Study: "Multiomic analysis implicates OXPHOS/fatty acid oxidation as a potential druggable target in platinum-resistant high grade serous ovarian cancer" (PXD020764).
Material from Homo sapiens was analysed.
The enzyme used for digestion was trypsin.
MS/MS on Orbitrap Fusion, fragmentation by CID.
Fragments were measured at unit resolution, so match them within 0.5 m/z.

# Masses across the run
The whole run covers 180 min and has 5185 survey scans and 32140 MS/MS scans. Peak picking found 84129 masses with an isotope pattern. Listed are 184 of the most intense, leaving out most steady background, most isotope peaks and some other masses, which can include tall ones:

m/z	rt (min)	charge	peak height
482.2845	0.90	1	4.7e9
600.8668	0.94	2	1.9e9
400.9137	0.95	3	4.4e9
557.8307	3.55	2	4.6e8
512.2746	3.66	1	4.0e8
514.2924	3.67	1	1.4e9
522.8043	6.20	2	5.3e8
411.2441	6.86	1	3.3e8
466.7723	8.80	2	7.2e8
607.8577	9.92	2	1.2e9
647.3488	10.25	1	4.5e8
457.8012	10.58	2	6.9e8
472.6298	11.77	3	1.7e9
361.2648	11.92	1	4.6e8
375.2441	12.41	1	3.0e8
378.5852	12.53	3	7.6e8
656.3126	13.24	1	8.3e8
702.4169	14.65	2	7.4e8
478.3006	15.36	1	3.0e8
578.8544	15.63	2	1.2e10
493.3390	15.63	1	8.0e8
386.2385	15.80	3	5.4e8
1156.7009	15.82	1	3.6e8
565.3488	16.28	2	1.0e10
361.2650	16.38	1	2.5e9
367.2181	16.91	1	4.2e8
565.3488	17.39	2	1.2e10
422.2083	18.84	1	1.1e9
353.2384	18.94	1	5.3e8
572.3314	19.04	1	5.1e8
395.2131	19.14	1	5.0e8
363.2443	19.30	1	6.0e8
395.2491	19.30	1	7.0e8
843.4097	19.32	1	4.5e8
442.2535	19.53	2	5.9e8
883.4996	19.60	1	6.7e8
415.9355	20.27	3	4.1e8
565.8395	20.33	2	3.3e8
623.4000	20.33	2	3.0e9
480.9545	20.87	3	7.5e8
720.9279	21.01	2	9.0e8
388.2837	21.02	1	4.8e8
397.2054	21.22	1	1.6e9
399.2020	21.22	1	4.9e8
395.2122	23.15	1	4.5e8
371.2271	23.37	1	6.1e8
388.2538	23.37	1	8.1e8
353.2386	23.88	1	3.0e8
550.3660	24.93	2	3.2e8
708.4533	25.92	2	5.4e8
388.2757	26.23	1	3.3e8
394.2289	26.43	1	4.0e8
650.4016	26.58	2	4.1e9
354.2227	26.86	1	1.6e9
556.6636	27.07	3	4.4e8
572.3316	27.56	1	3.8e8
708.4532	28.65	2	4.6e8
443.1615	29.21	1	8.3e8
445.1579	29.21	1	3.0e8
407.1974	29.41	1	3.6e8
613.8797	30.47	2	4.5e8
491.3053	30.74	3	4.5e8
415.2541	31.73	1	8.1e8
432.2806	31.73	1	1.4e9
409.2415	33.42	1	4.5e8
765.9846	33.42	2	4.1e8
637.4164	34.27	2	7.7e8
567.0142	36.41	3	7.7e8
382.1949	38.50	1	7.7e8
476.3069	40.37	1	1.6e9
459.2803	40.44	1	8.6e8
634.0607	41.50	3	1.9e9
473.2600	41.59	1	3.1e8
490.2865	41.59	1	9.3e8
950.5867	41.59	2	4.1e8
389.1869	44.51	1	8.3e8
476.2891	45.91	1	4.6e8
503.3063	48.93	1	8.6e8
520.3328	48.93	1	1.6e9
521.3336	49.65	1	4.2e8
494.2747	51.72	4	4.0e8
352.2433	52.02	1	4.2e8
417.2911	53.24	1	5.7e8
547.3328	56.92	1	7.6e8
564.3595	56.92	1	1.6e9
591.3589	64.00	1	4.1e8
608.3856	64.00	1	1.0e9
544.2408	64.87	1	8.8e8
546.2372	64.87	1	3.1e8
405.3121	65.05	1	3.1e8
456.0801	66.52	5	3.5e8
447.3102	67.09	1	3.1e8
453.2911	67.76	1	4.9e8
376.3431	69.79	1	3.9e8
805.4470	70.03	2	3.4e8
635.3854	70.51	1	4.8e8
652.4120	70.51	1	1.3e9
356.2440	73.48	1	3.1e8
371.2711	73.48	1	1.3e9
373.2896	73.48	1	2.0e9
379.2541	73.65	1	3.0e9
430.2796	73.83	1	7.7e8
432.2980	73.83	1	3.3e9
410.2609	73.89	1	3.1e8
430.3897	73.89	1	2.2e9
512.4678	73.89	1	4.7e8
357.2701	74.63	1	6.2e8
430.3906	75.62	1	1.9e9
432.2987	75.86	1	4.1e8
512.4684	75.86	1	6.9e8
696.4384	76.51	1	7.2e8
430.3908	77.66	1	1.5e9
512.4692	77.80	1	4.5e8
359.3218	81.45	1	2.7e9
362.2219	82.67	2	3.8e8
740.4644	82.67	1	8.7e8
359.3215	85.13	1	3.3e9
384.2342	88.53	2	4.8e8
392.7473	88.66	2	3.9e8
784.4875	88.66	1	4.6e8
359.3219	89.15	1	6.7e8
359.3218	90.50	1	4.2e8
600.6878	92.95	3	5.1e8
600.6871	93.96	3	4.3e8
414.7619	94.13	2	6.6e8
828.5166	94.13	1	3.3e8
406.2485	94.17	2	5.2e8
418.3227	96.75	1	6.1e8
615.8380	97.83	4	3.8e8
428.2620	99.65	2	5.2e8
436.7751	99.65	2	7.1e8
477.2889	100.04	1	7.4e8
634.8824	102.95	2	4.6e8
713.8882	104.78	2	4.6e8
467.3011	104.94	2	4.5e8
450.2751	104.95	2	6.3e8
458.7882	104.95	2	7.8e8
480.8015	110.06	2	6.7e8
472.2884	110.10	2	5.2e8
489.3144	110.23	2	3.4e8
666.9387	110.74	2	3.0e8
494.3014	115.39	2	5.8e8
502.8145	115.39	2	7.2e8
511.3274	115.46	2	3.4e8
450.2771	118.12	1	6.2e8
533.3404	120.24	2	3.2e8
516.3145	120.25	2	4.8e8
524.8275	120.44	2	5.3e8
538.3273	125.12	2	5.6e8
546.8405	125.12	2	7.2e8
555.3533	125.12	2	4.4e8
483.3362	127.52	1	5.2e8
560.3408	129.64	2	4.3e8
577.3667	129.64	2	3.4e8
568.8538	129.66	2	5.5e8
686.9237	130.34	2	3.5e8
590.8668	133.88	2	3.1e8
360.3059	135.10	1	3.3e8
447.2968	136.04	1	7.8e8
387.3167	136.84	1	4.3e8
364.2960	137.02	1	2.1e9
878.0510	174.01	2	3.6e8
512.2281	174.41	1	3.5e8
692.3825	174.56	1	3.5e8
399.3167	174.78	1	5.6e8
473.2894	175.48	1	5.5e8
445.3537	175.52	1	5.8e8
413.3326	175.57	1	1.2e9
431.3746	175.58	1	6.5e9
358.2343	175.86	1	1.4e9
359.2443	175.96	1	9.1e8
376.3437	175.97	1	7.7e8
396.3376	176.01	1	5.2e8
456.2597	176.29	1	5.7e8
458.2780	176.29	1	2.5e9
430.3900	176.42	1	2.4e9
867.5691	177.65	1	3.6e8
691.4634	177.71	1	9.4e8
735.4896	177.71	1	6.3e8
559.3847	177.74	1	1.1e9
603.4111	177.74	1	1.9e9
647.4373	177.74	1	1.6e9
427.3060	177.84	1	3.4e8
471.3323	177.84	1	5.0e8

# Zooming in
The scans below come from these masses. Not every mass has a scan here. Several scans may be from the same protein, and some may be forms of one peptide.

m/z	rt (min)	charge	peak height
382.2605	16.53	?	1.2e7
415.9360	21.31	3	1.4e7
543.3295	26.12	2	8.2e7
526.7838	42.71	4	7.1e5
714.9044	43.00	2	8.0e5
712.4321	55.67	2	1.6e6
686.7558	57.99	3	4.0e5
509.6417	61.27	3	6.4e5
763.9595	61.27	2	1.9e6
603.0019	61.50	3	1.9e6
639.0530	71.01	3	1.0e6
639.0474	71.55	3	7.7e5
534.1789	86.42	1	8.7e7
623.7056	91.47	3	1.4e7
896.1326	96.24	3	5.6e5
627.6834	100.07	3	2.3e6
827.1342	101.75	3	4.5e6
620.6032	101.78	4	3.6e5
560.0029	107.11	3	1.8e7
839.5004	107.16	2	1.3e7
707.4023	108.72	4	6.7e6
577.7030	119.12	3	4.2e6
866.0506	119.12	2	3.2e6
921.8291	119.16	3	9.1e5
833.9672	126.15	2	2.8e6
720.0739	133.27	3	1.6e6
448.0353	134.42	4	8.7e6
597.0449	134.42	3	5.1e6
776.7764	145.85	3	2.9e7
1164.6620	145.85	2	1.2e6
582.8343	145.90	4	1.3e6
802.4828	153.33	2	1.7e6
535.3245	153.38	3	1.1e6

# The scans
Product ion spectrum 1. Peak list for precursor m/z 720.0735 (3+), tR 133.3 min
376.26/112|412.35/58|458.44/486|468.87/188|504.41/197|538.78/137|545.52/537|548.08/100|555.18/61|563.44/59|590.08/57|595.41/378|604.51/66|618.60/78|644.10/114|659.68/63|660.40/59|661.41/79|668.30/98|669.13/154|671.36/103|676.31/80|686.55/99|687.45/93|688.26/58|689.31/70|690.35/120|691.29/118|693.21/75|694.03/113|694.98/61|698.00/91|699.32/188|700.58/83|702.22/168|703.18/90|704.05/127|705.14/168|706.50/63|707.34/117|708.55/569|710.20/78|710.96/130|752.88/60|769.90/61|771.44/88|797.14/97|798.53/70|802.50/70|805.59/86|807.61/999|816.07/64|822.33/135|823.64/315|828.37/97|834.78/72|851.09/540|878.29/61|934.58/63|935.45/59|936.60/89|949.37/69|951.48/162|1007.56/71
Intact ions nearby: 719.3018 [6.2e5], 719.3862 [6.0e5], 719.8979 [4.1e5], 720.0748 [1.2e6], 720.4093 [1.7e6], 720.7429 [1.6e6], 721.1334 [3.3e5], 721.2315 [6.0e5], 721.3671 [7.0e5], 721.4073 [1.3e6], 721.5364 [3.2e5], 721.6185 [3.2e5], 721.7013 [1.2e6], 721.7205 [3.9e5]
Assignment: [TMT6plex]-LPNGLVIASLENYSPVSR (prob. 99%)
Peak labels:
| m/z | ion |
|---|---|
| 458.44 | y4 |
| 545.52 | y5 |
| 708.55 | y6 |
| 822.33 | y7 |
| 951.48 | y8 |
| 823.64 | b6 |
| 936.60 | b7 |
| 548.08 | b9^2+ |
| 604.51 | b10^2+ |
| 807.61 | b13^2+ |
| 851.09 | b14^2+ |
| 949.37 | b16^2+ |
| 934.58 | y8-NH3 |
| 706.50 | b5-H2O |
| 595.41 | b10-H2O^2+ |
| 805.59 | b6-H2O or y7-NH3 |

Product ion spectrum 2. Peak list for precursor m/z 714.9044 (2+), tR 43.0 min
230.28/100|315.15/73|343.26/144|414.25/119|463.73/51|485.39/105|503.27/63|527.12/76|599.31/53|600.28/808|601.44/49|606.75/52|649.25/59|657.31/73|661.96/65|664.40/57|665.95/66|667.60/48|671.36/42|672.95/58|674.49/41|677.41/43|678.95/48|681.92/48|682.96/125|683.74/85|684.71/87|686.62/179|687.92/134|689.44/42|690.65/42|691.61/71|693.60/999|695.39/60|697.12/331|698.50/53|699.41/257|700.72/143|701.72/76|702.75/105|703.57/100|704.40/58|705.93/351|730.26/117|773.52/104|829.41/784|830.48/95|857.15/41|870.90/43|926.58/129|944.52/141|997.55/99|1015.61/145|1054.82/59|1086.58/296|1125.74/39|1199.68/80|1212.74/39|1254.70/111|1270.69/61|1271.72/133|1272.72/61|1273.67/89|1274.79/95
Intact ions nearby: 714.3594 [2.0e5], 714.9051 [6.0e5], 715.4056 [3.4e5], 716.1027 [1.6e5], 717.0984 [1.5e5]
Assignment: [TMT6plex]-LAADVGK[Acetyl]AGAER (prob. 99%)
Peak labels:
| m/z | ion |
|---|---|
| 503.27 | y5 |
| 730.26 | y7 |
| 829.41 | y8 |
| 944.52 | y9 |
| 1015.61 | y10 |
| 1086.58 | y11 |
| 343.26 | b1 |
| 414.25 | b2 |
| 485.39 | b3 |
| 600.28 | b4 |
| 699.41 | b5 |
| 926.58 | b7 |
| 997.55 | b8 |
| 1125.74 | b10 |
| 1254.70 | b11 |
| 671.36 | a5 |
| 705.93 | parent-H2O^2+ |
| 601.44 | b4 13C |
| 830.48 | y8 13C |

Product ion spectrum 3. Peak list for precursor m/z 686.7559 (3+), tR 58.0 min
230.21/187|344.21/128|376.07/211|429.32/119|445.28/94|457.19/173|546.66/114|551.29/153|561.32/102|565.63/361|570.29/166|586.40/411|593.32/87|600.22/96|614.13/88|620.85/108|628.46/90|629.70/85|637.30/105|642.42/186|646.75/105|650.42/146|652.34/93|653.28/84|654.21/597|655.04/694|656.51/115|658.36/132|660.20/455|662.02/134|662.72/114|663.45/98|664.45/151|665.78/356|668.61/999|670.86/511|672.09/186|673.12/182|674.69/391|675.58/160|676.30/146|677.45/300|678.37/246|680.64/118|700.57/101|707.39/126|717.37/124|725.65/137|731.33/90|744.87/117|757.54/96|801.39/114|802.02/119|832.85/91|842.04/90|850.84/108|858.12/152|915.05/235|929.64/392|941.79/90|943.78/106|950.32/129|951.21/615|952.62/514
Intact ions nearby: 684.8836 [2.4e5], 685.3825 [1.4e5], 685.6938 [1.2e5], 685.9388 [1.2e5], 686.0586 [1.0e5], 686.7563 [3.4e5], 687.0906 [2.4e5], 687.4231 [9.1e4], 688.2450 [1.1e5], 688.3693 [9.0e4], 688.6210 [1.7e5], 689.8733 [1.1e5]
Assignment: [TMT6plex]-NILDSK[TMT6plex]PTANK[Acetyl]K[TMT6plex] (prob. 99%)
Peak labels:
| m/z | ion |
|---|---|
| 376.07 | y1 |
| 660.20 | y3 |
| 731.33 | y4 |
| 929.64 | y6 |
| 744.87 | y9^2+ |
| 801.39 | y10^2+ |
| 858.12 | y11^2+ |
| 344.21 | b1 |
| 457.19 | b2 |
| 570.29 | b3 |
| 565.63 | b6^2+ |
| 614.13 | b7^2+ |
| 664.45 | b8^2+ |
| 842.04 | b11^2+ |

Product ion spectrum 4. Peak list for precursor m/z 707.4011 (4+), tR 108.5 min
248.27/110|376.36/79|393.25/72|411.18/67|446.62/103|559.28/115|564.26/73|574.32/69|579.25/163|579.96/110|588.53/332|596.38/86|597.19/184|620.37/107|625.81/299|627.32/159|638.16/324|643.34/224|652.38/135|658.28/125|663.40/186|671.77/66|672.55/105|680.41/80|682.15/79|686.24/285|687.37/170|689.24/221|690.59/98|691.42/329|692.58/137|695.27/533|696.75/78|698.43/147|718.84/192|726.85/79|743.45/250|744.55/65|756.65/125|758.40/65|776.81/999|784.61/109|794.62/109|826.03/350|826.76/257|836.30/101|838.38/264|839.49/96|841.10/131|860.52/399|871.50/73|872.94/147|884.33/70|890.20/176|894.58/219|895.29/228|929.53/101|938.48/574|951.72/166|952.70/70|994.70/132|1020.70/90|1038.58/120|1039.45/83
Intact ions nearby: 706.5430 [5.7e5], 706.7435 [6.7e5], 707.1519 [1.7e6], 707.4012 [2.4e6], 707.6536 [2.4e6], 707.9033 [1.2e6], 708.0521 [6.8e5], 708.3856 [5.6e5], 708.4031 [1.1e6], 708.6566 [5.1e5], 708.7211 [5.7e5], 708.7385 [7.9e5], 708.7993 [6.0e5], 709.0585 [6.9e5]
Assignment: unassigned

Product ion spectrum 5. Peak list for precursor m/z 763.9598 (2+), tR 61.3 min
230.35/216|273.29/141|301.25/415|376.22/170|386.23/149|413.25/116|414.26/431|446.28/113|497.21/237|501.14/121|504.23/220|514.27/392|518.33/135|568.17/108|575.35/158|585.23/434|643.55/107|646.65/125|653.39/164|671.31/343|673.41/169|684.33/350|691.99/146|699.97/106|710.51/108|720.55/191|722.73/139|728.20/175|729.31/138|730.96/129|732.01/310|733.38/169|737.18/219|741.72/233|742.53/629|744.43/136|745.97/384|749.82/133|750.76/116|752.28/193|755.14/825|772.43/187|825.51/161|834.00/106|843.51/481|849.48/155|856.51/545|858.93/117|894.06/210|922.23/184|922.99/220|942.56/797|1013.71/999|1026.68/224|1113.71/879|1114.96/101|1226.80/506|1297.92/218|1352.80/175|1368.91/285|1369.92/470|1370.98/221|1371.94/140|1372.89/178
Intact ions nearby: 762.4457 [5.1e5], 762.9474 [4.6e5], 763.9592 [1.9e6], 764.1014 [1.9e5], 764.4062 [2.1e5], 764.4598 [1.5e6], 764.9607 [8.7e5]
Assignment: [TMT6plex]-AISK[Acetyl]TAVAPIER (prob. 99%)
Peak labels:
| m/z | ion |
|---|---|
| 514.27 | y4 |
| 585.23 | y5 |
| 684.33 | y6 |
| 856.51 | y8 |
| 1026.68 | y9 |
| 1113.71 | y10 |
| 1226.80 | y11 |
| 301.25 | b1 |
| 414.26 | b2 |
| 501.14 | b3 |
| 671.31 | b4 |
| 772.43 | b5 |
| 843.51 | b6 |
| 942.56 | b7 |
| 1013.71 | b8 |
| 1352.80 | b11 |
| 497.21 | y4-NH3 |
| 653.39 | b4-H2O |
| 825.51 | b6-H2O |
| 273.29 | a1 |
| 386.23 | a2 |
| 643.55 | a4 |
| 744.43 | a5 |
| 755.14 | parent-H2O^2+ |

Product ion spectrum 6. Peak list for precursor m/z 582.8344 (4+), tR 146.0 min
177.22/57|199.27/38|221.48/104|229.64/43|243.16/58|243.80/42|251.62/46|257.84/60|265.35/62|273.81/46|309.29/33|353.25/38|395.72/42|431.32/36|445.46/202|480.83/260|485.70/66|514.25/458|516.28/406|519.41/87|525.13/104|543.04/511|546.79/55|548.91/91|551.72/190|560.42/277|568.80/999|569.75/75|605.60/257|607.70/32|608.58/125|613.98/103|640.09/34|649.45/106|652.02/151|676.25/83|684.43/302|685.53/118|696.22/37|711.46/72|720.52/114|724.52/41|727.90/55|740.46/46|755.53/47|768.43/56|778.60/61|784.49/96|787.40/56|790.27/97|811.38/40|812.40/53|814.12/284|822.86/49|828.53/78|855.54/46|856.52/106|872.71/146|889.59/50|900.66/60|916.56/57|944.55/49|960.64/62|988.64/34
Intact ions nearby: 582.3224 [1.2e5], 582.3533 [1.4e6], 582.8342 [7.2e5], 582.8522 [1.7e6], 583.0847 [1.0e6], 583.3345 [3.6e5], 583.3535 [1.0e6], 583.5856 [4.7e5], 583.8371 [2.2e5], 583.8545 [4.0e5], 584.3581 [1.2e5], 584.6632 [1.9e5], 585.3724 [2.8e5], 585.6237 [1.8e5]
Relative to scan 5, the neutral mass is about 801.40 Da heavier. Recurring here: scan 5's y4, y6 and y8.
Assignment: [TMT6plex]-DFLAGGVAAAISK[Acetyl]TAVAPIER (prob. 99%)
Peak labels:
| m/z | ion |
|---|---|
| 514.25 | y4 |
| 684.43 | y6 |
| 755.53 | y7 |
| 856.52 | y8 |
| 613.98 | y11^2+ |
| 649.45 | y12^2+ |
| 720.52 | y14^2+ |
| 889.59 | b7 |
| 445.46 | b7^2+ |
| 960.64 | b8 |
| 516.28 | b9^2+ |
| 608.58 | b11^2+ |
| 652.02 | b12^2+ |
| 872.71 | b16^2+ |
| 543.04 | b10-H2O^2+ |
| 814.12 | b15-H2O^2+ |
| 480.83 | y14^3+ or b8^2+ |
| 551.72 | b10^2+ or y17^3+ |
| 676.25 | b4 or y13-H2O^2+ |
| 790.27 | b6 or y16-NH3^2+ |
| 685.53 | y6 13C |

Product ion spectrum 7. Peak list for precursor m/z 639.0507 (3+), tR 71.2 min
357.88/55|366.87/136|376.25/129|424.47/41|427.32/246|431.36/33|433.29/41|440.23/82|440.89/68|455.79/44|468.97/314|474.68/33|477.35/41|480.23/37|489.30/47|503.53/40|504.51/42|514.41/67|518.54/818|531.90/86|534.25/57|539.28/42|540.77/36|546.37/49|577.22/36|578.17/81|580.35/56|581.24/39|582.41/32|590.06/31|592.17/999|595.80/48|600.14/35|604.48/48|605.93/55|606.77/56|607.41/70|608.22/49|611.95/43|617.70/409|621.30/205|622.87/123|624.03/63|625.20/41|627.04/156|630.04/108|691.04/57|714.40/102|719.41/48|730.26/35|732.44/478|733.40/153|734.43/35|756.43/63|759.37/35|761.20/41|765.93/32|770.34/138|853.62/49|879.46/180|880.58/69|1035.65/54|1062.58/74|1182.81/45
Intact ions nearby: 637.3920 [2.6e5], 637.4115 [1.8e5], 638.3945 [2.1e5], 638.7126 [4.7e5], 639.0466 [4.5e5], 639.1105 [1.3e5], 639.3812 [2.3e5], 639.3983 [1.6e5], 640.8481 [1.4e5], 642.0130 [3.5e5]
Assignment: [TMT6plex]-LHPEELGGPPLK[Acetyl]K[TMT6plex] (prob. 85%)
Peak labels:
| m/z | ion |
|---|---|
| 376.25 | y1 |
| 546.37 | y2 |
| 756.43 | y4 |
| 853.62 | y5 |
| 427.32 | y5^2+ |
| 455.79 | y6^2+ |
| 480.23 | b2 |
| 577.22 | b3 |
| 503.53 | b7^2+ |
| 1062.58 | b8 |
| 531.90 | b8^2+ |
| 580.35 | b9^2+ |
| 770.34 | b12^2+ |

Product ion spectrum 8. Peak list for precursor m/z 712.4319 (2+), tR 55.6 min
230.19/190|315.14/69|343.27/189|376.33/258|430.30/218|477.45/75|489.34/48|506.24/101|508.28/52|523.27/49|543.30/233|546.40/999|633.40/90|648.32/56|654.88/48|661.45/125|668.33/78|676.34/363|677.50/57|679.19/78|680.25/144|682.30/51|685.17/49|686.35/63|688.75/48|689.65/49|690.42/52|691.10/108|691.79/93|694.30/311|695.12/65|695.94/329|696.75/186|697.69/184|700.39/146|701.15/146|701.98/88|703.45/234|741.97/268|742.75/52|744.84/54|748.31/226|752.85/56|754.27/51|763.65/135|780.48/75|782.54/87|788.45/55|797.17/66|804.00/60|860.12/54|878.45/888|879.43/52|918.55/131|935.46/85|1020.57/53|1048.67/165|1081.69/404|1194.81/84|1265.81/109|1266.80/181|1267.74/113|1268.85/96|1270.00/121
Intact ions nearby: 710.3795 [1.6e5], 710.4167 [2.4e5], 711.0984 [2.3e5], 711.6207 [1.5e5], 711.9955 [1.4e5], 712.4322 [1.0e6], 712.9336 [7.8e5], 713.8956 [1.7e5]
Assignment: [TMT6plex]-IYK[Acetyl]SDGIK[TMT6plex] (prob. 99%)
Peak labels:
| m/z | ion |
|---|---|
| 376.33 | y1 |
| 489.34 | y2 |
| 546.40 | y3 |
| 661.45 | y4 |
| 748.31 | y5 |
| 918.55 | y6 |
| 1081.69 | y7 |
| 343.27 | b1 |
| 506.24 | b2 |
| 676.34 | b3 |
| 763.65 | b4 |
| 878.45 | b5 |
| 935.46 | b6 |
| 1048.67 | b7 |
| 315.14 | a1 |
| 648.32 | a3 |
| 1020.57 | a7 |
| 703.45 | parent-H2O^2+ |
| 677.50 | b3 13C |
| 879.43 | b5 13C |

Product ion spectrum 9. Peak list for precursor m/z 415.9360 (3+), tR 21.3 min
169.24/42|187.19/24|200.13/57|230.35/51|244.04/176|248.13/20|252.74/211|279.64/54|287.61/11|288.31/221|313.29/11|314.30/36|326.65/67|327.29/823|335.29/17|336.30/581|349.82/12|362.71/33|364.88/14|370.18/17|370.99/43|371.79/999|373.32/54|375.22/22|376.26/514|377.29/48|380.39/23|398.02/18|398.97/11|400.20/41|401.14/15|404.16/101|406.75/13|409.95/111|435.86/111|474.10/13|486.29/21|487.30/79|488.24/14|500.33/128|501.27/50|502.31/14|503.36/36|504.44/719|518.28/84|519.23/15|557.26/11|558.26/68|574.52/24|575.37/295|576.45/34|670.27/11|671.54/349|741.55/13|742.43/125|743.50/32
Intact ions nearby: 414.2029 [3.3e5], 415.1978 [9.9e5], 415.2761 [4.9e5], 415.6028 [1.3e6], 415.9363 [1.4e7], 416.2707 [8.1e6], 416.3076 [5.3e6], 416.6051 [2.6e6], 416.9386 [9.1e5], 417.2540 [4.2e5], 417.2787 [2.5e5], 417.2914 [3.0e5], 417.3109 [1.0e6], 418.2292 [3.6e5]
Assignment: [TMT6plex]-GLTK[Acetyl]AGAK[TMT6plex] (prob. 99%)
Peak labels:
| m/z | ion |
|---|---|
| 376.26 | y1 |
| 504.44 | y3 |
| 252.74 | y3^2+ |
| 575.37 | y4 |
| 288.31 | y4^2+ |
| 373.32 | y5^2+ |
| 671.54 | b4 |
| 336.30 | b4^2+ |
| 742.43 | b5 |
| 371.79 | b5^2+ |
| 435.86 | b7^2+ |
| 486.29 | y3-H2O |
| 487.30 | y3-NH3 |
| 327.29 | b4-H2O^2+ |
| 362.71 | b5-H2O^2+ |
| 409.95 | parent-H2O^3+ |
| 377.29 | y1 13C |
| 488.24 | y3-NH3 13C |
| 576.45 | y4 13C |
| 743.50 | b5 13C |

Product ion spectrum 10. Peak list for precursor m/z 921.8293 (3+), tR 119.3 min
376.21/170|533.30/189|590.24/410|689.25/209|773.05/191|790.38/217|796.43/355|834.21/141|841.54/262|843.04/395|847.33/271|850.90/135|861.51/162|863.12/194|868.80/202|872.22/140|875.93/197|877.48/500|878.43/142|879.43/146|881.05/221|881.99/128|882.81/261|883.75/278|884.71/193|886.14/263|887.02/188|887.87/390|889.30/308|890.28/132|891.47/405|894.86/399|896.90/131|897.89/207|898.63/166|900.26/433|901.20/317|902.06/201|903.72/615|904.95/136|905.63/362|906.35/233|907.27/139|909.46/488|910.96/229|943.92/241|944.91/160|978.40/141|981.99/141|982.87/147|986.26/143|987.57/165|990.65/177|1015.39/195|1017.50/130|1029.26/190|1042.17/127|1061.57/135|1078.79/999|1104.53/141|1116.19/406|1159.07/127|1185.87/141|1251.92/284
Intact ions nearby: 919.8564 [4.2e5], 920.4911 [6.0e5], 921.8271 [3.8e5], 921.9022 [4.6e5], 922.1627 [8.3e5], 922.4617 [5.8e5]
Assignment: [TMT6plex]-TQETLSQAGQK[Acetyl]TSAALSTVGSAISR (prob. 99%)
Peak labels:
| m/z | ion |
|---|---|
| 533.30 | y5 |
| 590.24 | y6 |
| 790.38 | y8 |
| 877.48 | y9 |
| 990.65 | y10 |
| 1061.57 | y11 |
| 981.99 | y20^2+ |
| 889.30 | b6 |
| 1017.50 | b7 |
| 773.05 | b12^2+ |
| 887.87 | b15^2+ |
| 943.92 | b16^2+ |
| 987.57 | b17^2+ |
| 1116.19 | b20^2+ |
| 1251.92 | b23^2+ |
| 843.04 | b14-H2O^2+ |
| 689.25 | y7 or b4 |
| 878.43 | y9 13C |
| 890.28 | b6 13C |

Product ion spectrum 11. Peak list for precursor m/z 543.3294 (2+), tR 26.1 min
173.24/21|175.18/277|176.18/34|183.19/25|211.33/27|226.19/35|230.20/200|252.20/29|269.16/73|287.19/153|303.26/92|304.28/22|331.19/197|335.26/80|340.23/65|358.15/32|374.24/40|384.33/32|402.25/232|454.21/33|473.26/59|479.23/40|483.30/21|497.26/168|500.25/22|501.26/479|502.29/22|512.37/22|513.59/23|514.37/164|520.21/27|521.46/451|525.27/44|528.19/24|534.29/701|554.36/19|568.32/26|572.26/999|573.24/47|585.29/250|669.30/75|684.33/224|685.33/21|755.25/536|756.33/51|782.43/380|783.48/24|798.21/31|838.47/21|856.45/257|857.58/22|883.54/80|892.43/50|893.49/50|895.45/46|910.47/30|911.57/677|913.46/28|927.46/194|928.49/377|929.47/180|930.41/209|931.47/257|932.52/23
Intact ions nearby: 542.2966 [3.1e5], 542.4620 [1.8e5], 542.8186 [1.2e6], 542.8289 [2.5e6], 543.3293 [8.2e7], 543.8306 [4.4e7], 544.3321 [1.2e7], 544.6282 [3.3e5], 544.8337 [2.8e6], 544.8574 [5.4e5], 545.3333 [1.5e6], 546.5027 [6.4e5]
Against scan 5, this peptide measures about 441.26 Da lighter. Recurring here: that scan's y4, y5 and y6. Shifted by that mass: scan 5's b5 to 331.19 (b1 here), b6 to 402.25 (b2 here), b7 to 501.26 (b3 here), b8 to 572.26 (b4 here), b11 to 911.57 (b7 here).
Assignment: [TMT6plex]-TAVAPIER (prob. 99%)
Peak labels:
| m/z | ion |
|---|---|
| 175.18 | y1 |
| 514.37 | y4 |
| 585.29 | y5 |
| 684.33 | y6 |
| 755.25 | y7 |
| 331.19 | b1 |
| 402.25 | b2 |
| 501.26 | b3 |
| 572.26 | b4 |
| 669.30 | b5 |
| 782.43 | b6 |
| 911.57 | b7 |
| 287.19 | y2-NH3 |
| 497.26 | y4-NH3 |
| 568.32 | y5-NH3 |
| 384.33 | b2-H2O |
| 483.30 | b3-H2O |
| 554.36 | b4-H2O |
| 893.49 | b7-H2O |
| 303.26 | a1 |
| 374.24 | a2 |
| 473.26 | a3 |
| 883.54 | a7 |
| 534.29 | parent-H2O^2+ |
| 502.29 | b3 13C |
| 573.24 | b4 13C |
| 685.33 | y6 13C |
| 756.33 | y7 13C |
| 783.48 | b6 13C |

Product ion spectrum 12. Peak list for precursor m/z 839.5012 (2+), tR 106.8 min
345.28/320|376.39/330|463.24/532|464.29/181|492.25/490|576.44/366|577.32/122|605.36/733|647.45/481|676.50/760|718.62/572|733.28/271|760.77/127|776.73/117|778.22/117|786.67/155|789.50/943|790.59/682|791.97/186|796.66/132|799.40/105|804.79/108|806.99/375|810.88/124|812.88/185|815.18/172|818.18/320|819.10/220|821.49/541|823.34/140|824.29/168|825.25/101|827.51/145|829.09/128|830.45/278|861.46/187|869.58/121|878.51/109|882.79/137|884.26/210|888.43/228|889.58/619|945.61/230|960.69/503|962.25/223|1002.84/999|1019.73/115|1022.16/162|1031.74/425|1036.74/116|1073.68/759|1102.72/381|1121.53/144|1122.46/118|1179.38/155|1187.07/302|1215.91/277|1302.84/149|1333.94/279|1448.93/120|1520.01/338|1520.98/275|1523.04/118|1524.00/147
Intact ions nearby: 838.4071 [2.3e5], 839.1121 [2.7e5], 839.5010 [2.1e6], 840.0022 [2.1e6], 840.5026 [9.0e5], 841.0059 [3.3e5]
Assignment: [TMT6plex]-DFLAGGVAAAISK[TMT6plex] (prob. 99%)
Peak labels:
| m/z | ion |
|---|---|
| 376.39 | y1 |
| 463.24 | y2 |
| 576.44 | y3 |
| 647.45 | y4 |
| 718.62 | y5 |
| 789.50 | y6 |
| 888.43 | y7 |
| 945.61 | y8 |
| 1002.84 | y9 |
| 1073.68 | y10 |
| 1187.07 | y11 |
| 1333.94 | y12 |
| 345.28 | b1 |
| 492.25 | b2 |
| 605.36 | b3 |
| 676.50 | b4 |
| 733.28 | b5 |
| 889.58 | b7 |
| 960.69 | b8 |
| 1031.74 | b9 |
| 1102.72 | b10 |
| 1215.91 | b11 |
| 1302.84 | b12 |
| 830.45 | parent-H2O^2+ |

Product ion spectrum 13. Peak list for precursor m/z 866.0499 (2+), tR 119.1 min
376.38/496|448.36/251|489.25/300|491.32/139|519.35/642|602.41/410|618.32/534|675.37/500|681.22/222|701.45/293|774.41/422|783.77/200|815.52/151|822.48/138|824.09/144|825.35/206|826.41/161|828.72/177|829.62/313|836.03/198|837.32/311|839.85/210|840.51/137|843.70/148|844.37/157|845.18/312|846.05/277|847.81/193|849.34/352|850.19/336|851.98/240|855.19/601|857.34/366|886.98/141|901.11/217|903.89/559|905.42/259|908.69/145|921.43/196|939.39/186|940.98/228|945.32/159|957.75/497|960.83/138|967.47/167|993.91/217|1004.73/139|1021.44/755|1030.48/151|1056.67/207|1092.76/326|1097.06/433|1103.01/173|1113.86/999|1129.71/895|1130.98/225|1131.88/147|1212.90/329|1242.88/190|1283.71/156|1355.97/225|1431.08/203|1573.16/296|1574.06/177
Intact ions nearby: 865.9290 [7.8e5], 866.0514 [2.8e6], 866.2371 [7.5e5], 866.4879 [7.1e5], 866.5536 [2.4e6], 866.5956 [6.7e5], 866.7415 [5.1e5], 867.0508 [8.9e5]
Assignment: [TMT6plex]-AFAVGVQQVLLK[TMT6plex] (prob. 99%)
Peak labels:
| m/z | ion |
|---|---|
| 376.38 | y1 |
| 489.25 | y2 |
| 602.41 | y3 |
| 701.45 | y4 |
| 829.62 | y5 |
| 957.75 | y6 |
| 1056.67 | y7 |
| 1113.86 | y8 |
| 1212.90 | y9 |
| 1283.71 | y10 |
| 1431.08 | y11 |
| 448.36 | b2 |
| 519.35 | b3 |
| 618.32 | b4 |
| 675.37 | b5 |
| 774.41 | b6 |
| 1030.48 | b8 |
| 1129.71 | b9 |
| 1242.88 | b10 |
| 1355.97 | b11 |
| 491.32 | a3 |
| 857.34 | parent-H2O^2+ |

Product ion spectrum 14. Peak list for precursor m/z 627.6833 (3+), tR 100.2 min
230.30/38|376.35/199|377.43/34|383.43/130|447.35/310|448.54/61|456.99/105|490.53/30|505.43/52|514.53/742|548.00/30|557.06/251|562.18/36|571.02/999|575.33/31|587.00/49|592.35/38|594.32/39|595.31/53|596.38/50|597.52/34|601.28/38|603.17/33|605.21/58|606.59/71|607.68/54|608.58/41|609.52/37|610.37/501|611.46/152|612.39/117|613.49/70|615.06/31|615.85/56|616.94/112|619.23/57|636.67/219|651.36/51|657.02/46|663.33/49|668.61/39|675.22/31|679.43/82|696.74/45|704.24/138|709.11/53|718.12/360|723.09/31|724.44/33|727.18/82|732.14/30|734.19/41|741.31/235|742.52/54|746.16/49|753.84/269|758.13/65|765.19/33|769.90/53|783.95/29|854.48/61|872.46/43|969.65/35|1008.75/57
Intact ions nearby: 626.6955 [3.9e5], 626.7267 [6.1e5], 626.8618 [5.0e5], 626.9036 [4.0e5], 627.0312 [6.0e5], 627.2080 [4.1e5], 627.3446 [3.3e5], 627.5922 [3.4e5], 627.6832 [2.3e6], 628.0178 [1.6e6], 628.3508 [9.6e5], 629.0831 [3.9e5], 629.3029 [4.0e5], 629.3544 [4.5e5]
Assignment: [TMT6plex]-LDHK[Acetyl]FDLMYAK[TMT6plex] (prob. 99%)
Peak labels:
| m/z | ion |
|---|---|
| 376.35 | y1 |
| 447.35 | y2 |
| 610.37 | y3 |
| 741.31 | y4 |
| 854.48 | y5 |
| 969.65 | y6 |
| 769.90 | y10^2+ |
| 595.31 | b3 |
| 383.43 | b4^2+ |
| 456.99 | b5^2+ |
| 514.53 | b6^2+ |
| 571.02 | b7^2+ |
| 636.67 | b8^2+ |
| 718.12 | b9^2+ |
| 753.84 | b10^2+ |
| 592.35 | y3-H2O |
| 377.43 | y1 13C |
| 448.54 | y2 13C |
| 611.46 | y3 13C |

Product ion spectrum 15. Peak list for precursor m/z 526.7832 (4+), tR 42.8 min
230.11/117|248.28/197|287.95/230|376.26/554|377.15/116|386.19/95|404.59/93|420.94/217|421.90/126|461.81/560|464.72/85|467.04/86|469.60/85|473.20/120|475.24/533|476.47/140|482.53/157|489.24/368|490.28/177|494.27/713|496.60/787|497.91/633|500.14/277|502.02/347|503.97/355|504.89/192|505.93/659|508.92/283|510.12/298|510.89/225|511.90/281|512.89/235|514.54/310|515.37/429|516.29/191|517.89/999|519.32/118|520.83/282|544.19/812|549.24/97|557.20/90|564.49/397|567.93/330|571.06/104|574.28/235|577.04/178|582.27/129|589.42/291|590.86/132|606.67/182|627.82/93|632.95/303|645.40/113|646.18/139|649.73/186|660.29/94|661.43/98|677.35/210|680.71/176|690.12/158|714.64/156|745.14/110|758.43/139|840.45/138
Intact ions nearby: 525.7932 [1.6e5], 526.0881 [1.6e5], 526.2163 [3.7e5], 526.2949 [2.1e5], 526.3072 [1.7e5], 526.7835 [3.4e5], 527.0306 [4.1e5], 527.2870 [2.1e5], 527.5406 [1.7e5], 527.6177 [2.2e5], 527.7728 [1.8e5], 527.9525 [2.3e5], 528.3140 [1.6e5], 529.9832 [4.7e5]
Assignment: [TMT6plex]-GVYQYHWQSHNVK[TMT6plex] (prob. 99%)
Peak labels:
| m/z | ion |
|---|---|
| 376.26 | y1 |
| 475.24 | y2 |
| 589.42 | y3 |
| 564.49 | y7^2+ |
| 632.95 | y8^2+ |
| 714.64 | y9^2+ |
| 386.19 | b2 |
| 549.24 | b3 |
| 677.35 | b4 |
| 840.45 | b5 |
| 489.24 | b6^2+ |
| 582.27 | b7^2+ |
| 690.12 | b9^2+ |
| 758.43 | b10^2+ |
| 505.93 | b10^3+ |
| 544.19 | b11^3+ |
| 377.15 | y1 13C |

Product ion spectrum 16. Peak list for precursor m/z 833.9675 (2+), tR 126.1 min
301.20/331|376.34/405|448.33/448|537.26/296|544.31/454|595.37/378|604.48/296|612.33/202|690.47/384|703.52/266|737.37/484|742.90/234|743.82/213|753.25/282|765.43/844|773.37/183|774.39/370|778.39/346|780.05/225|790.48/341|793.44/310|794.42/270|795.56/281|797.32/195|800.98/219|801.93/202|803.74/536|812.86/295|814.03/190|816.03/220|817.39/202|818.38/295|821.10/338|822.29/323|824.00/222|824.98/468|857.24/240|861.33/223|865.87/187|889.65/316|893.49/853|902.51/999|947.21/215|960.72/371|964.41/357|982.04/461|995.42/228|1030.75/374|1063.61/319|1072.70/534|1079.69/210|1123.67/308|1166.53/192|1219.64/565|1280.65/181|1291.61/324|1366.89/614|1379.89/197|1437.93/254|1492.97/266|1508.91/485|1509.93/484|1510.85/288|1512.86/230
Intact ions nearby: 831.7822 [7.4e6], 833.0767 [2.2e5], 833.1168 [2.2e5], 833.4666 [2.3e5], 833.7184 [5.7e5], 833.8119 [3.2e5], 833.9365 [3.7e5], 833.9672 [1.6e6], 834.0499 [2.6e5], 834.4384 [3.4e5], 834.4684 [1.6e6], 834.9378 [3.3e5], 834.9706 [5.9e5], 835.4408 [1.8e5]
Assignment: [TMT6plex]-AFFK[Acetyl]GAWSNVLR (prob. 99%)
Peak labels:
| m/z | ion |
|---|---|
| 774.39 | y6 |
| 902.51 | y8 |
| 1072.70 | y9 |
| 537.26 | y9^2+ |
| 1219.64 | y10 |
| 1366.89 | y11 |
| 301.20 | b1 |
| 448.33 | b2 |
| 595.37 | b3 |
| 765.43 | b4 |
| 893.49 | b6 |
| 1079.69 | b7 |
| 1166.53 | b8 |
| 1280.65 | b9 |
| 690.47 | b10^2+ |
| 1492.97 | b11 |
| 824.98 | parent-H2O^2+ |

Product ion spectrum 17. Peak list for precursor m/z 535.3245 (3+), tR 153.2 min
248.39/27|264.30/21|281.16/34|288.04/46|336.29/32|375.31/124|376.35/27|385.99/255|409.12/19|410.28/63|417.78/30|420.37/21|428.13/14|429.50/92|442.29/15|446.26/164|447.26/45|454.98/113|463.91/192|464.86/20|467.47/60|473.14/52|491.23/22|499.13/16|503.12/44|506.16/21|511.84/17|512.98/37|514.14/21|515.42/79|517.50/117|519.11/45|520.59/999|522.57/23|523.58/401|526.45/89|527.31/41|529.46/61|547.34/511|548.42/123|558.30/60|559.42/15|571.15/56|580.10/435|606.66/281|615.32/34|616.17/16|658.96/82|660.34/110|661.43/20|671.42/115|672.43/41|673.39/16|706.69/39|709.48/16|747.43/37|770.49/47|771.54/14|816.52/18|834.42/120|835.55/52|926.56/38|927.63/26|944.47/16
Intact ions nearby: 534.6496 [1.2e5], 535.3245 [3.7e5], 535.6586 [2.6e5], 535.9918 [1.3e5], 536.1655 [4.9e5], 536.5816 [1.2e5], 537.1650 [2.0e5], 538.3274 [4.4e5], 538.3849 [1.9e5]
Assignment: [TMT6plex]-ISQIVSSITASLR (prob. 99%)
Peak labels:
| m/z | ion |
|---|---|
| 375.31 | y3 |
| 446.26 | y4 |
| 547.34 | y5 |
| 660.34 | y6 |
| 747.43 | y7 |
| 834.42 | y8 |
| 417.78 | y8^2+ |
| 467.47 | y9^2+ |
| 523.58 | y10^2+ |
| 558.30 | b3 |
| 671.42 | b4 |
| 770.49 | b5 |
| 385.99 | b5^2+ |
| 429.50 | b6^2+ |
| 580.10 | b9^2+ |
| 615.32 | b10^2+ |
| 658.96 | b11^2+ |
| 926.56 | b7-H2O |
| 463.91 | b7-H2O^2+ |
| 520.59 | b8-H2O^2+ |
| 376.35 | y3 13C |
| 447.26 | y4 13C |
| 548.42 | y5 13C |
| 559.42 | b3 13C |
| 661.43 | y6 13C |
| 672.43 | b4 13C |
| 771.54 | b5 13C |
| 835.55 | y8 13C |
| 927.63 | b7-H2O 13C |

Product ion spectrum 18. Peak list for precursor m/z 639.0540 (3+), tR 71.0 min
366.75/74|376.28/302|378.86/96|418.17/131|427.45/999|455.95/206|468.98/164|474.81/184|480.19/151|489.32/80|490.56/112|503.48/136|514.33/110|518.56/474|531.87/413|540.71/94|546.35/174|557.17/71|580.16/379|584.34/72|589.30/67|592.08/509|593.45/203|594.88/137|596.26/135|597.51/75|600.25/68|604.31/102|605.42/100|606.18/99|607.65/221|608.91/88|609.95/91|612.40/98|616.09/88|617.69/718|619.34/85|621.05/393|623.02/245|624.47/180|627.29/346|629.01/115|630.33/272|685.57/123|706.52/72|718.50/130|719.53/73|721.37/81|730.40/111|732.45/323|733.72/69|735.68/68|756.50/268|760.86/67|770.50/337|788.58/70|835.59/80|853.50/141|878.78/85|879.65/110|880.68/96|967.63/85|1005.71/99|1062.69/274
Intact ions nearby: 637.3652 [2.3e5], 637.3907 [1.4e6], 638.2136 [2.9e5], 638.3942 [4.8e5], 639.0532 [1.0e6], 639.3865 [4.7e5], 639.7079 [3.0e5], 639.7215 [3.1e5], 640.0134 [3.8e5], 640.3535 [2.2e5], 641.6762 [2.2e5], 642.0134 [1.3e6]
Same precursor as scan 7 and at about the same time. Recurring here: scan 7's b9^2+, b12^2+, y1, y2, y4, y5, y5^2+ and y6^2+.
Assignment: [TMT6plex]-LHPEELGGPPLK[Acetyl]K[TMT6plex] (prob. 99%)
Peak labels:
| m/z | ion |
|---|---|
| 376.28 | y1 |
| 546.35 | y2 |
| 756.50 | y4 |
| 378.86 | y4^2+ |
| 853.50 | y5 |
| 427.45 | y5^2+ |
| 455.95 | y6^2+ |
| 967.63 | y7 |
| 718.50 | y11^2+ |
| 706.52 | b4 |
| 418.17 | b5^2+ |
| 474.81 | b6^2+ |
| 503.48 | b7^2+ |
| 531.87 | b8^2+ |
| 580.16 | b9^2+ |
| 629.01 | b10^2+ |
| 685.57 | b11^2+ |
| 770.50 | b12^2+ |

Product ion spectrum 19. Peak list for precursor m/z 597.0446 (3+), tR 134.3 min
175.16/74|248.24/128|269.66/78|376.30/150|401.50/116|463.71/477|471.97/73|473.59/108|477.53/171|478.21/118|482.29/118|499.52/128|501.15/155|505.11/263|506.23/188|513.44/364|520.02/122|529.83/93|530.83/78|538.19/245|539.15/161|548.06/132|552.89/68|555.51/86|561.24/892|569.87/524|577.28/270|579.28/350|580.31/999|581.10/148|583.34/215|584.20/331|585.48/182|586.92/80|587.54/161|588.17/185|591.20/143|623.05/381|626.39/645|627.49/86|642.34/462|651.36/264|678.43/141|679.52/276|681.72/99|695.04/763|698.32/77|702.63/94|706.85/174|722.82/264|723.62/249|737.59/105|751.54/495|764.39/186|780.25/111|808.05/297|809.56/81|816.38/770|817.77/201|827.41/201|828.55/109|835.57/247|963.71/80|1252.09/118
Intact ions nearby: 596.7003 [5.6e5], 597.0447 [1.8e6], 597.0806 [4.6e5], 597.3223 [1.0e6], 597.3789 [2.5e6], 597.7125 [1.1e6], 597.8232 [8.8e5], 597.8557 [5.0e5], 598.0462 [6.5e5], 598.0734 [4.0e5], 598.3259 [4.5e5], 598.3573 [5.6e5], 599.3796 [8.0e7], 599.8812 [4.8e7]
Assignment: [TMT6plex]-IRPVMQALLHIIR (prob. 99%)
Peak labels:
| m/z | ion |
|---|---|
| 175.16 | y1 |
| 538.19 | y4 |
| 269.66 | y4^2+ |
| 651.36 | y5 |
| 764.39 | y6 |
| 835.57 | y7 |
| 963.71 | y8 |
| 548.06 | y9^2+ |
| 478.21 | b6^2+ |
| 513.44 | b7^2+ |
| 569.87 | b8^2+ |
| 626.39 | b9^2+ |
| 695.04 | b10^2+ |
| 463.71 | b10^3+ |
| 751.54 | b11^2+ |
| 808.05 | b12^2+ |
| 579.28 | b3-NH3 |
| 678.43 | b4-NH3 |
| 482.29 | y8^2+ or b2-NH3 |
| 591.20 | parent-H2O^3+ |

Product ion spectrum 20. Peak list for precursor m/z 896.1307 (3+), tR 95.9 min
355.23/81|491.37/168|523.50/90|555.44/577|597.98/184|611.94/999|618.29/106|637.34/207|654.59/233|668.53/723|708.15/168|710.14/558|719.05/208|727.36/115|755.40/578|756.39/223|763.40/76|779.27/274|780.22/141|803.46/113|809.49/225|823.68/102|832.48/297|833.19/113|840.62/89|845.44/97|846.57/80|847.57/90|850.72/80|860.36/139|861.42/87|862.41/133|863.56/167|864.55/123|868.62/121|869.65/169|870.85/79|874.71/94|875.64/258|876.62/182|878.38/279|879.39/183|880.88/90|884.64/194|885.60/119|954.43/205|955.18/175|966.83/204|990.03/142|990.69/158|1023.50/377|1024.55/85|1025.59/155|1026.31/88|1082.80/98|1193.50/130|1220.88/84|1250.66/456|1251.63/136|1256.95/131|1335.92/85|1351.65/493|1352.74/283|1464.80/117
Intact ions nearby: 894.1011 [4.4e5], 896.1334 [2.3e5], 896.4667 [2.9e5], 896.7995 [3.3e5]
Assignment: [TMT6plex]-QLFHPEQLITGK[Acetyl]EDAANNYAR (prob. 99%)
Peak labels:
| m/z | ion |
|---|---|
| 637.34 | y5 |
| 779.27 | y7 |
| 1023.50 | y9 |
| 1193.50 | y10 |
| 1250.66 | y11 |
| 1351.65 | y12 |
| 1464.80 | y13 |
| 966.83 | y17^2+ |
| 618.29 | b3 |
| 755.40 | b4 |
| 491.37 | b6^2+ |
| 611.94 | b8^2+ |
| 1335.92 | b9 |
| 668.53 | b9^2+ |
| 719.05 | b10^2+ |
| 832.48 | b12^2+ |
| 954.43 | b14^2+ |
| 990.03 | b15^2+ |
| 1025.59 | b16^2+ |
| 1082.80 | b17^2+ |
| 1256.95 | b20^2+ |
| 710.14 | b10-H2O^2+ |
| 823.68 | b12-H2O^2+ |
| 555.44 | b7^2+ or b12^3+ |
| 756.39 | b4 13C |
| 780.22 | y7 13C |
| 1024.55 | y9 13C |
| 1251.63 | y11 13C |
| 1352.74 | y12 13C |

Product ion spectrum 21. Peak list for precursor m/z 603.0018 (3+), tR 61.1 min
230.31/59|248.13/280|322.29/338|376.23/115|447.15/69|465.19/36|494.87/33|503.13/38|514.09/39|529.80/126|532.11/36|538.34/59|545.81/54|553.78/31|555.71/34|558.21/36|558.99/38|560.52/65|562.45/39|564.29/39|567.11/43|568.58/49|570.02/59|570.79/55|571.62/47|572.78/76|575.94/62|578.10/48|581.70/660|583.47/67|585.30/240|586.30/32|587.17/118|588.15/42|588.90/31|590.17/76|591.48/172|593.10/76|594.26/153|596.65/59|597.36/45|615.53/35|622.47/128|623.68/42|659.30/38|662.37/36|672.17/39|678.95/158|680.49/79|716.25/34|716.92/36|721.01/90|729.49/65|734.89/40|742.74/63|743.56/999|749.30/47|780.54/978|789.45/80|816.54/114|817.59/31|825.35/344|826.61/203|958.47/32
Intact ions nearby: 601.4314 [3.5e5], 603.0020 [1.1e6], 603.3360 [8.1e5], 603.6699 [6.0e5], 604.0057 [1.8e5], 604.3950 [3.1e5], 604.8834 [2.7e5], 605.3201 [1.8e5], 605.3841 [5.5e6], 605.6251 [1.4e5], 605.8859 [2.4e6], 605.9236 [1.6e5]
Assignment: unassigned

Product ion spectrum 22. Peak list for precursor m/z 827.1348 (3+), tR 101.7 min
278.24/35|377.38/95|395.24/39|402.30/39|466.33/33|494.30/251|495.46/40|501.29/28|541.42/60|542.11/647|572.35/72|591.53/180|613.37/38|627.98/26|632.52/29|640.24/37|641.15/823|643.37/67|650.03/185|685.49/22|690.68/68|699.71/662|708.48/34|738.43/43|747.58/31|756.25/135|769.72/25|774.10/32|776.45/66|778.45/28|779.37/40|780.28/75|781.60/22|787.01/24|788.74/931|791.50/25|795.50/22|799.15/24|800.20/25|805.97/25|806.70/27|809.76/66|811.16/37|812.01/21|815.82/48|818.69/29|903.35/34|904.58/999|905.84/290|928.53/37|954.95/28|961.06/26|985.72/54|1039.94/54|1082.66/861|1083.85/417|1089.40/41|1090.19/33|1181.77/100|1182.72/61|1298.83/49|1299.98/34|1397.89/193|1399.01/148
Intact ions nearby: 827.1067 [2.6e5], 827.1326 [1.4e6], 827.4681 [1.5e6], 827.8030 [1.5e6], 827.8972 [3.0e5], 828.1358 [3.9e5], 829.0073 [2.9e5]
Assignment: [TMT6plex]-VGINYQPPTVVPGGDLAK[Acetyl]VQR (prob. 99%)
Peak labels:
| m/z | ion |
|---|---|
| 402.30 | y3 |
| 572.35 | y4 |
| 643.37 | y5 |
| 928.53 | y8 |
| 985.72 | y9 |
| 1082.66 | y10 |
| 542.11 | y10^2+ |
| 1181.77 | y11 |
| 591.53 | y11^2+ |
| 641.15 | y12^2+ |
| 788.74 | y15^2+ |
| 613.37 | b4 |
| 776.45 | b5 |
| 904.58 | b6 |
| 1298.83 | b10 |
| 650.03 | b10^2+ |
| 1397.89 | b11 |
| 699.71 | b11^2+ |
| 1083.85 | y10 13C |
| 1299.98 | b10 13C |
| 1399.01 | b11 13C |

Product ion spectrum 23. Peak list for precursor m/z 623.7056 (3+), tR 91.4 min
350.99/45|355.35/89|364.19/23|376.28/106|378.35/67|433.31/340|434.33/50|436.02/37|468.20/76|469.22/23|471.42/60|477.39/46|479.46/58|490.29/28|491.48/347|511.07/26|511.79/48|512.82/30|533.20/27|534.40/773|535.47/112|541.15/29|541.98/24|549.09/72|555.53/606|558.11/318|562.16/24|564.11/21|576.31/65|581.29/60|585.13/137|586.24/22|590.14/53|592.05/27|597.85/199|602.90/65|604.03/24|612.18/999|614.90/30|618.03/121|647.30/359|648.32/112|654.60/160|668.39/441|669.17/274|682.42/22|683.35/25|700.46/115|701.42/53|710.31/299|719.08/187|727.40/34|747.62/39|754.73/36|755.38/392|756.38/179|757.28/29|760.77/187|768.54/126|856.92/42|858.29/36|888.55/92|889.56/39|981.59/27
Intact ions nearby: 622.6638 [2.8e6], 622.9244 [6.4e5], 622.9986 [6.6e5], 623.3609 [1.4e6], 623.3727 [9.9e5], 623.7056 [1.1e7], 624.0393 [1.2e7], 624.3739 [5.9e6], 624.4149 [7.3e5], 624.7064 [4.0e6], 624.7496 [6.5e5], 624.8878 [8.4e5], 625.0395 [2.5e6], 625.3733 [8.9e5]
Against scan 20, this peptide measures about 817.28 Da lighter. Shared peaks include that scan's b4, b6^2+, b8^2+, b9^2+ and b10^2+. Shifted by that mass, divided by the ion's charge: scan 20's y10 to 376.28 (y1 here), y11 to 433.31 (y2 here), y12 to 534.40 (y3 here), y13 to 647.30 (y4 here), y17^2+ to 558.11 (y8^2+ here).
Assignment: [TMT6plex]-QLFHPEQLITGK[TMT6plex] (prob. 85%) or [TMT6plex]-QIFHPEQLITGK[TMT6plex] (prob. 10%)
Leucine and isoleucine cannot be told apart here.
Peak labels, taking the likeliest candidate:
| m/z | ion |
|---|---|
| 376.28 | y1 |
| 433.31 | y2 |
| 534.40 | y3 |
| 647.30 | y4 |
| 888.55 | y6 |
| 558.11 | y8^2+ |
| 471.42 | b2 |
| 755.38 | b4 |
| 981.59 | b6 |
| 491.48 | b6^2+ |
| 555.53 | b7^2+ |
| 612.18 | b8^2+ |
| 668.39 | b9^2+ |
| 719.08 | b10^2+ |
| 710.31 | b10-H2O^2+ or b10-NH3^2+ |
| 434.33 | y2 13C |
| 535.47 | y3 13C |
| 648.32 | y4 13C |
| 889.56 | y6 13C |

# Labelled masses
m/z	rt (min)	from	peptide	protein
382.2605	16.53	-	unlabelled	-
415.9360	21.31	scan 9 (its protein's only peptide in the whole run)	[TMT6plex]-GLTK[Acetyl]AGAK[TMT6plex]	JPH2 (rests on one peptide)
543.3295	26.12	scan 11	[TMT6plex]-TAVAPIER	SLC25A5 (or a close relative)
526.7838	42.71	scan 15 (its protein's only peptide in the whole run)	[TMT6plex]-GVYQYHWQSHNVK[TMT6plex]	MYO1E (rests on one peptide)
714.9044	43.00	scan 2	[TMT6plex]-LAADVGK[Acetyl]AGAER	SLC25A5
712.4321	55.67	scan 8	[TMT6plex]-IYK[Acetyl]SDGIK[TMT6plex]	SLC25A5
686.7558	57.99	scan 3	[TMT6plex]-NILDSK[TMT6plex]PTANK[Acetyl]K[TMT6plex]	CORO1C
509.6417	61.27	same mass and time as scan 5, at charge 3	[TMT6plex]-AISK[Acetyl]TAVAPIER	SLC25A5 (or a close relative)
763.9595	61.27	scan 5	[TMT6plex]-AISK[Acetyl]TAVAPIER	SLC25A5 (or a close relative)
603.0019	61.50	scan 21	unlabelled	-
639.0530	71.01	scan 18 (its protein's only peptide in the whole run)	[TMT6plex]-LHPEELGGPPLK[Acetyl]K[TMT6plex]	NAB2 (rests on one peptide)
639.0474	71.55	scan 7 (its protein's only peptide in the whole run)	[TMT6plex]-LHPEELGGPPLK[Acetyl]K[TMT6plex]	NAB2 (rests on one peptide)
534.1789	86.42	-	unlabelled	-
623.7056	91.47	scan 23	[TMT6plex]-QLFHPEQLITGK[TMT6plex]	TUBA1B (or a close relative)
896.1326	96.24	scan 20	[TMT6plex]-QLFHPEQLITGK[Acetyl]EDAANNYAR	TUBA1B (or a close relative)
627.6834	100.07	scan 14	[TMT6plex]-LDHK[Acetyl]FDLMYAK[TMT6plex]	TUBA1B (or a close relative)
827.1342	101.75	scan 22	[TMT6plex]-VGINYQPPTVVPGGDLAK[Acetyl]VQR	TUBA1B (or a close relative)
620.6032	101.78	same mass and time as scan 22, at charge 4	[TMT6plex]-VGINYQPPTVVPGGDLAK[Acetyl]VQR	TUBA1B (or a close relative)
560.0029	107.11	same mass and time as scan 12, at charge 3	[TMT6plex]-DFLAGGVAAAISK[TMT6plex]	SLC25A5
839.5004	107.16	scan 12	[TMT6plex]-DFLAGGVAAAISK[TMT6plex]	SLC25A5
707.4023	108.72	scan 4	unlabelled	-
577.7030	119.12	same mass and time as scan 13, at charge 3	[TMT6plex]-AFAVGVQQVLLK[TMT6plex]	IPO7
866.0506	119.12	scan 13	[TMT6plex]-AFAVGVQQVLLK[TMT6plex]	IPO7
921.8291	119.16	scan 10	[TMT6plex]-TQETLSQAGQK[Acetyl]TSAALSTVGSAISR	TPD52L2
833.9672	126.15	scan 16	[TMT6plex]-AFFK[Acetyl]GAWSNVLR	SLC25A5 (or a close relative)
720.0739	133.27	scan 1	[TMT6plex]-LPNGLVIASLENYSPVSR	UQCRC2
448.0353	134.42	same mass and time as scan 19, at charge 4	[TMT6plex]-IRPVMQALLHIIR	IPO7
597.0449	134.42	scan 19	[TMT6plex]-IRPVMQALLHIIR	IPO7
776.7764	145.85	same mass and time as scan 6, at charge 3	[TMT6plex]-DFLAGGVAAAISK[Acetyl]TAVAPIER	SLC25A5
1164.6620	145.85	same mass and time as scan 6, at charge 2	[TMT6plex]-DFLAGGVAAAISK[Acetyl]TAVAPIER	SLC25A5
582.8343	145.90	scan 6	[TMT6plex]-DFLAGGVAAAISK[Acetyl]TAVAPIER	SLC25A5
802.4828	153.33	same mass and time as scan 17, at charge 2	[TMT6plex]-ISQIVSSITASLR	TUBA1B (or a close relative)
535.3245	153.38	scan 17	[TMT6plex]-ISQIVSSITASLR	TUBA1B (or a close relative)

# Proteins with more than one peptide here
- Scans 2, 5, 6, 8, 11, 12 and 16: 7 peptides of ADP/ATP translocase 2 (SLC25A5, P05141). These scans cover residues 11-31, 141-152, 164-171 and 269-280 of its 298 residues. 3 of the peptides could also come from a close relative.
- Scans 13 and 19: 2 peptides of Importin-7 (IPO7, O95373). These scans cover residues 295-306 and 539-551 of its 1038 residues.
- Scans 14, 17, 20, 22 and 23: 5 peptides of Tubulin alpha-1B chain (TUBA1B, P68363). These scans cover residues 85-105, 231-243, 353-373 and 391-401 of its 451 residues. Each could also come from a close relative.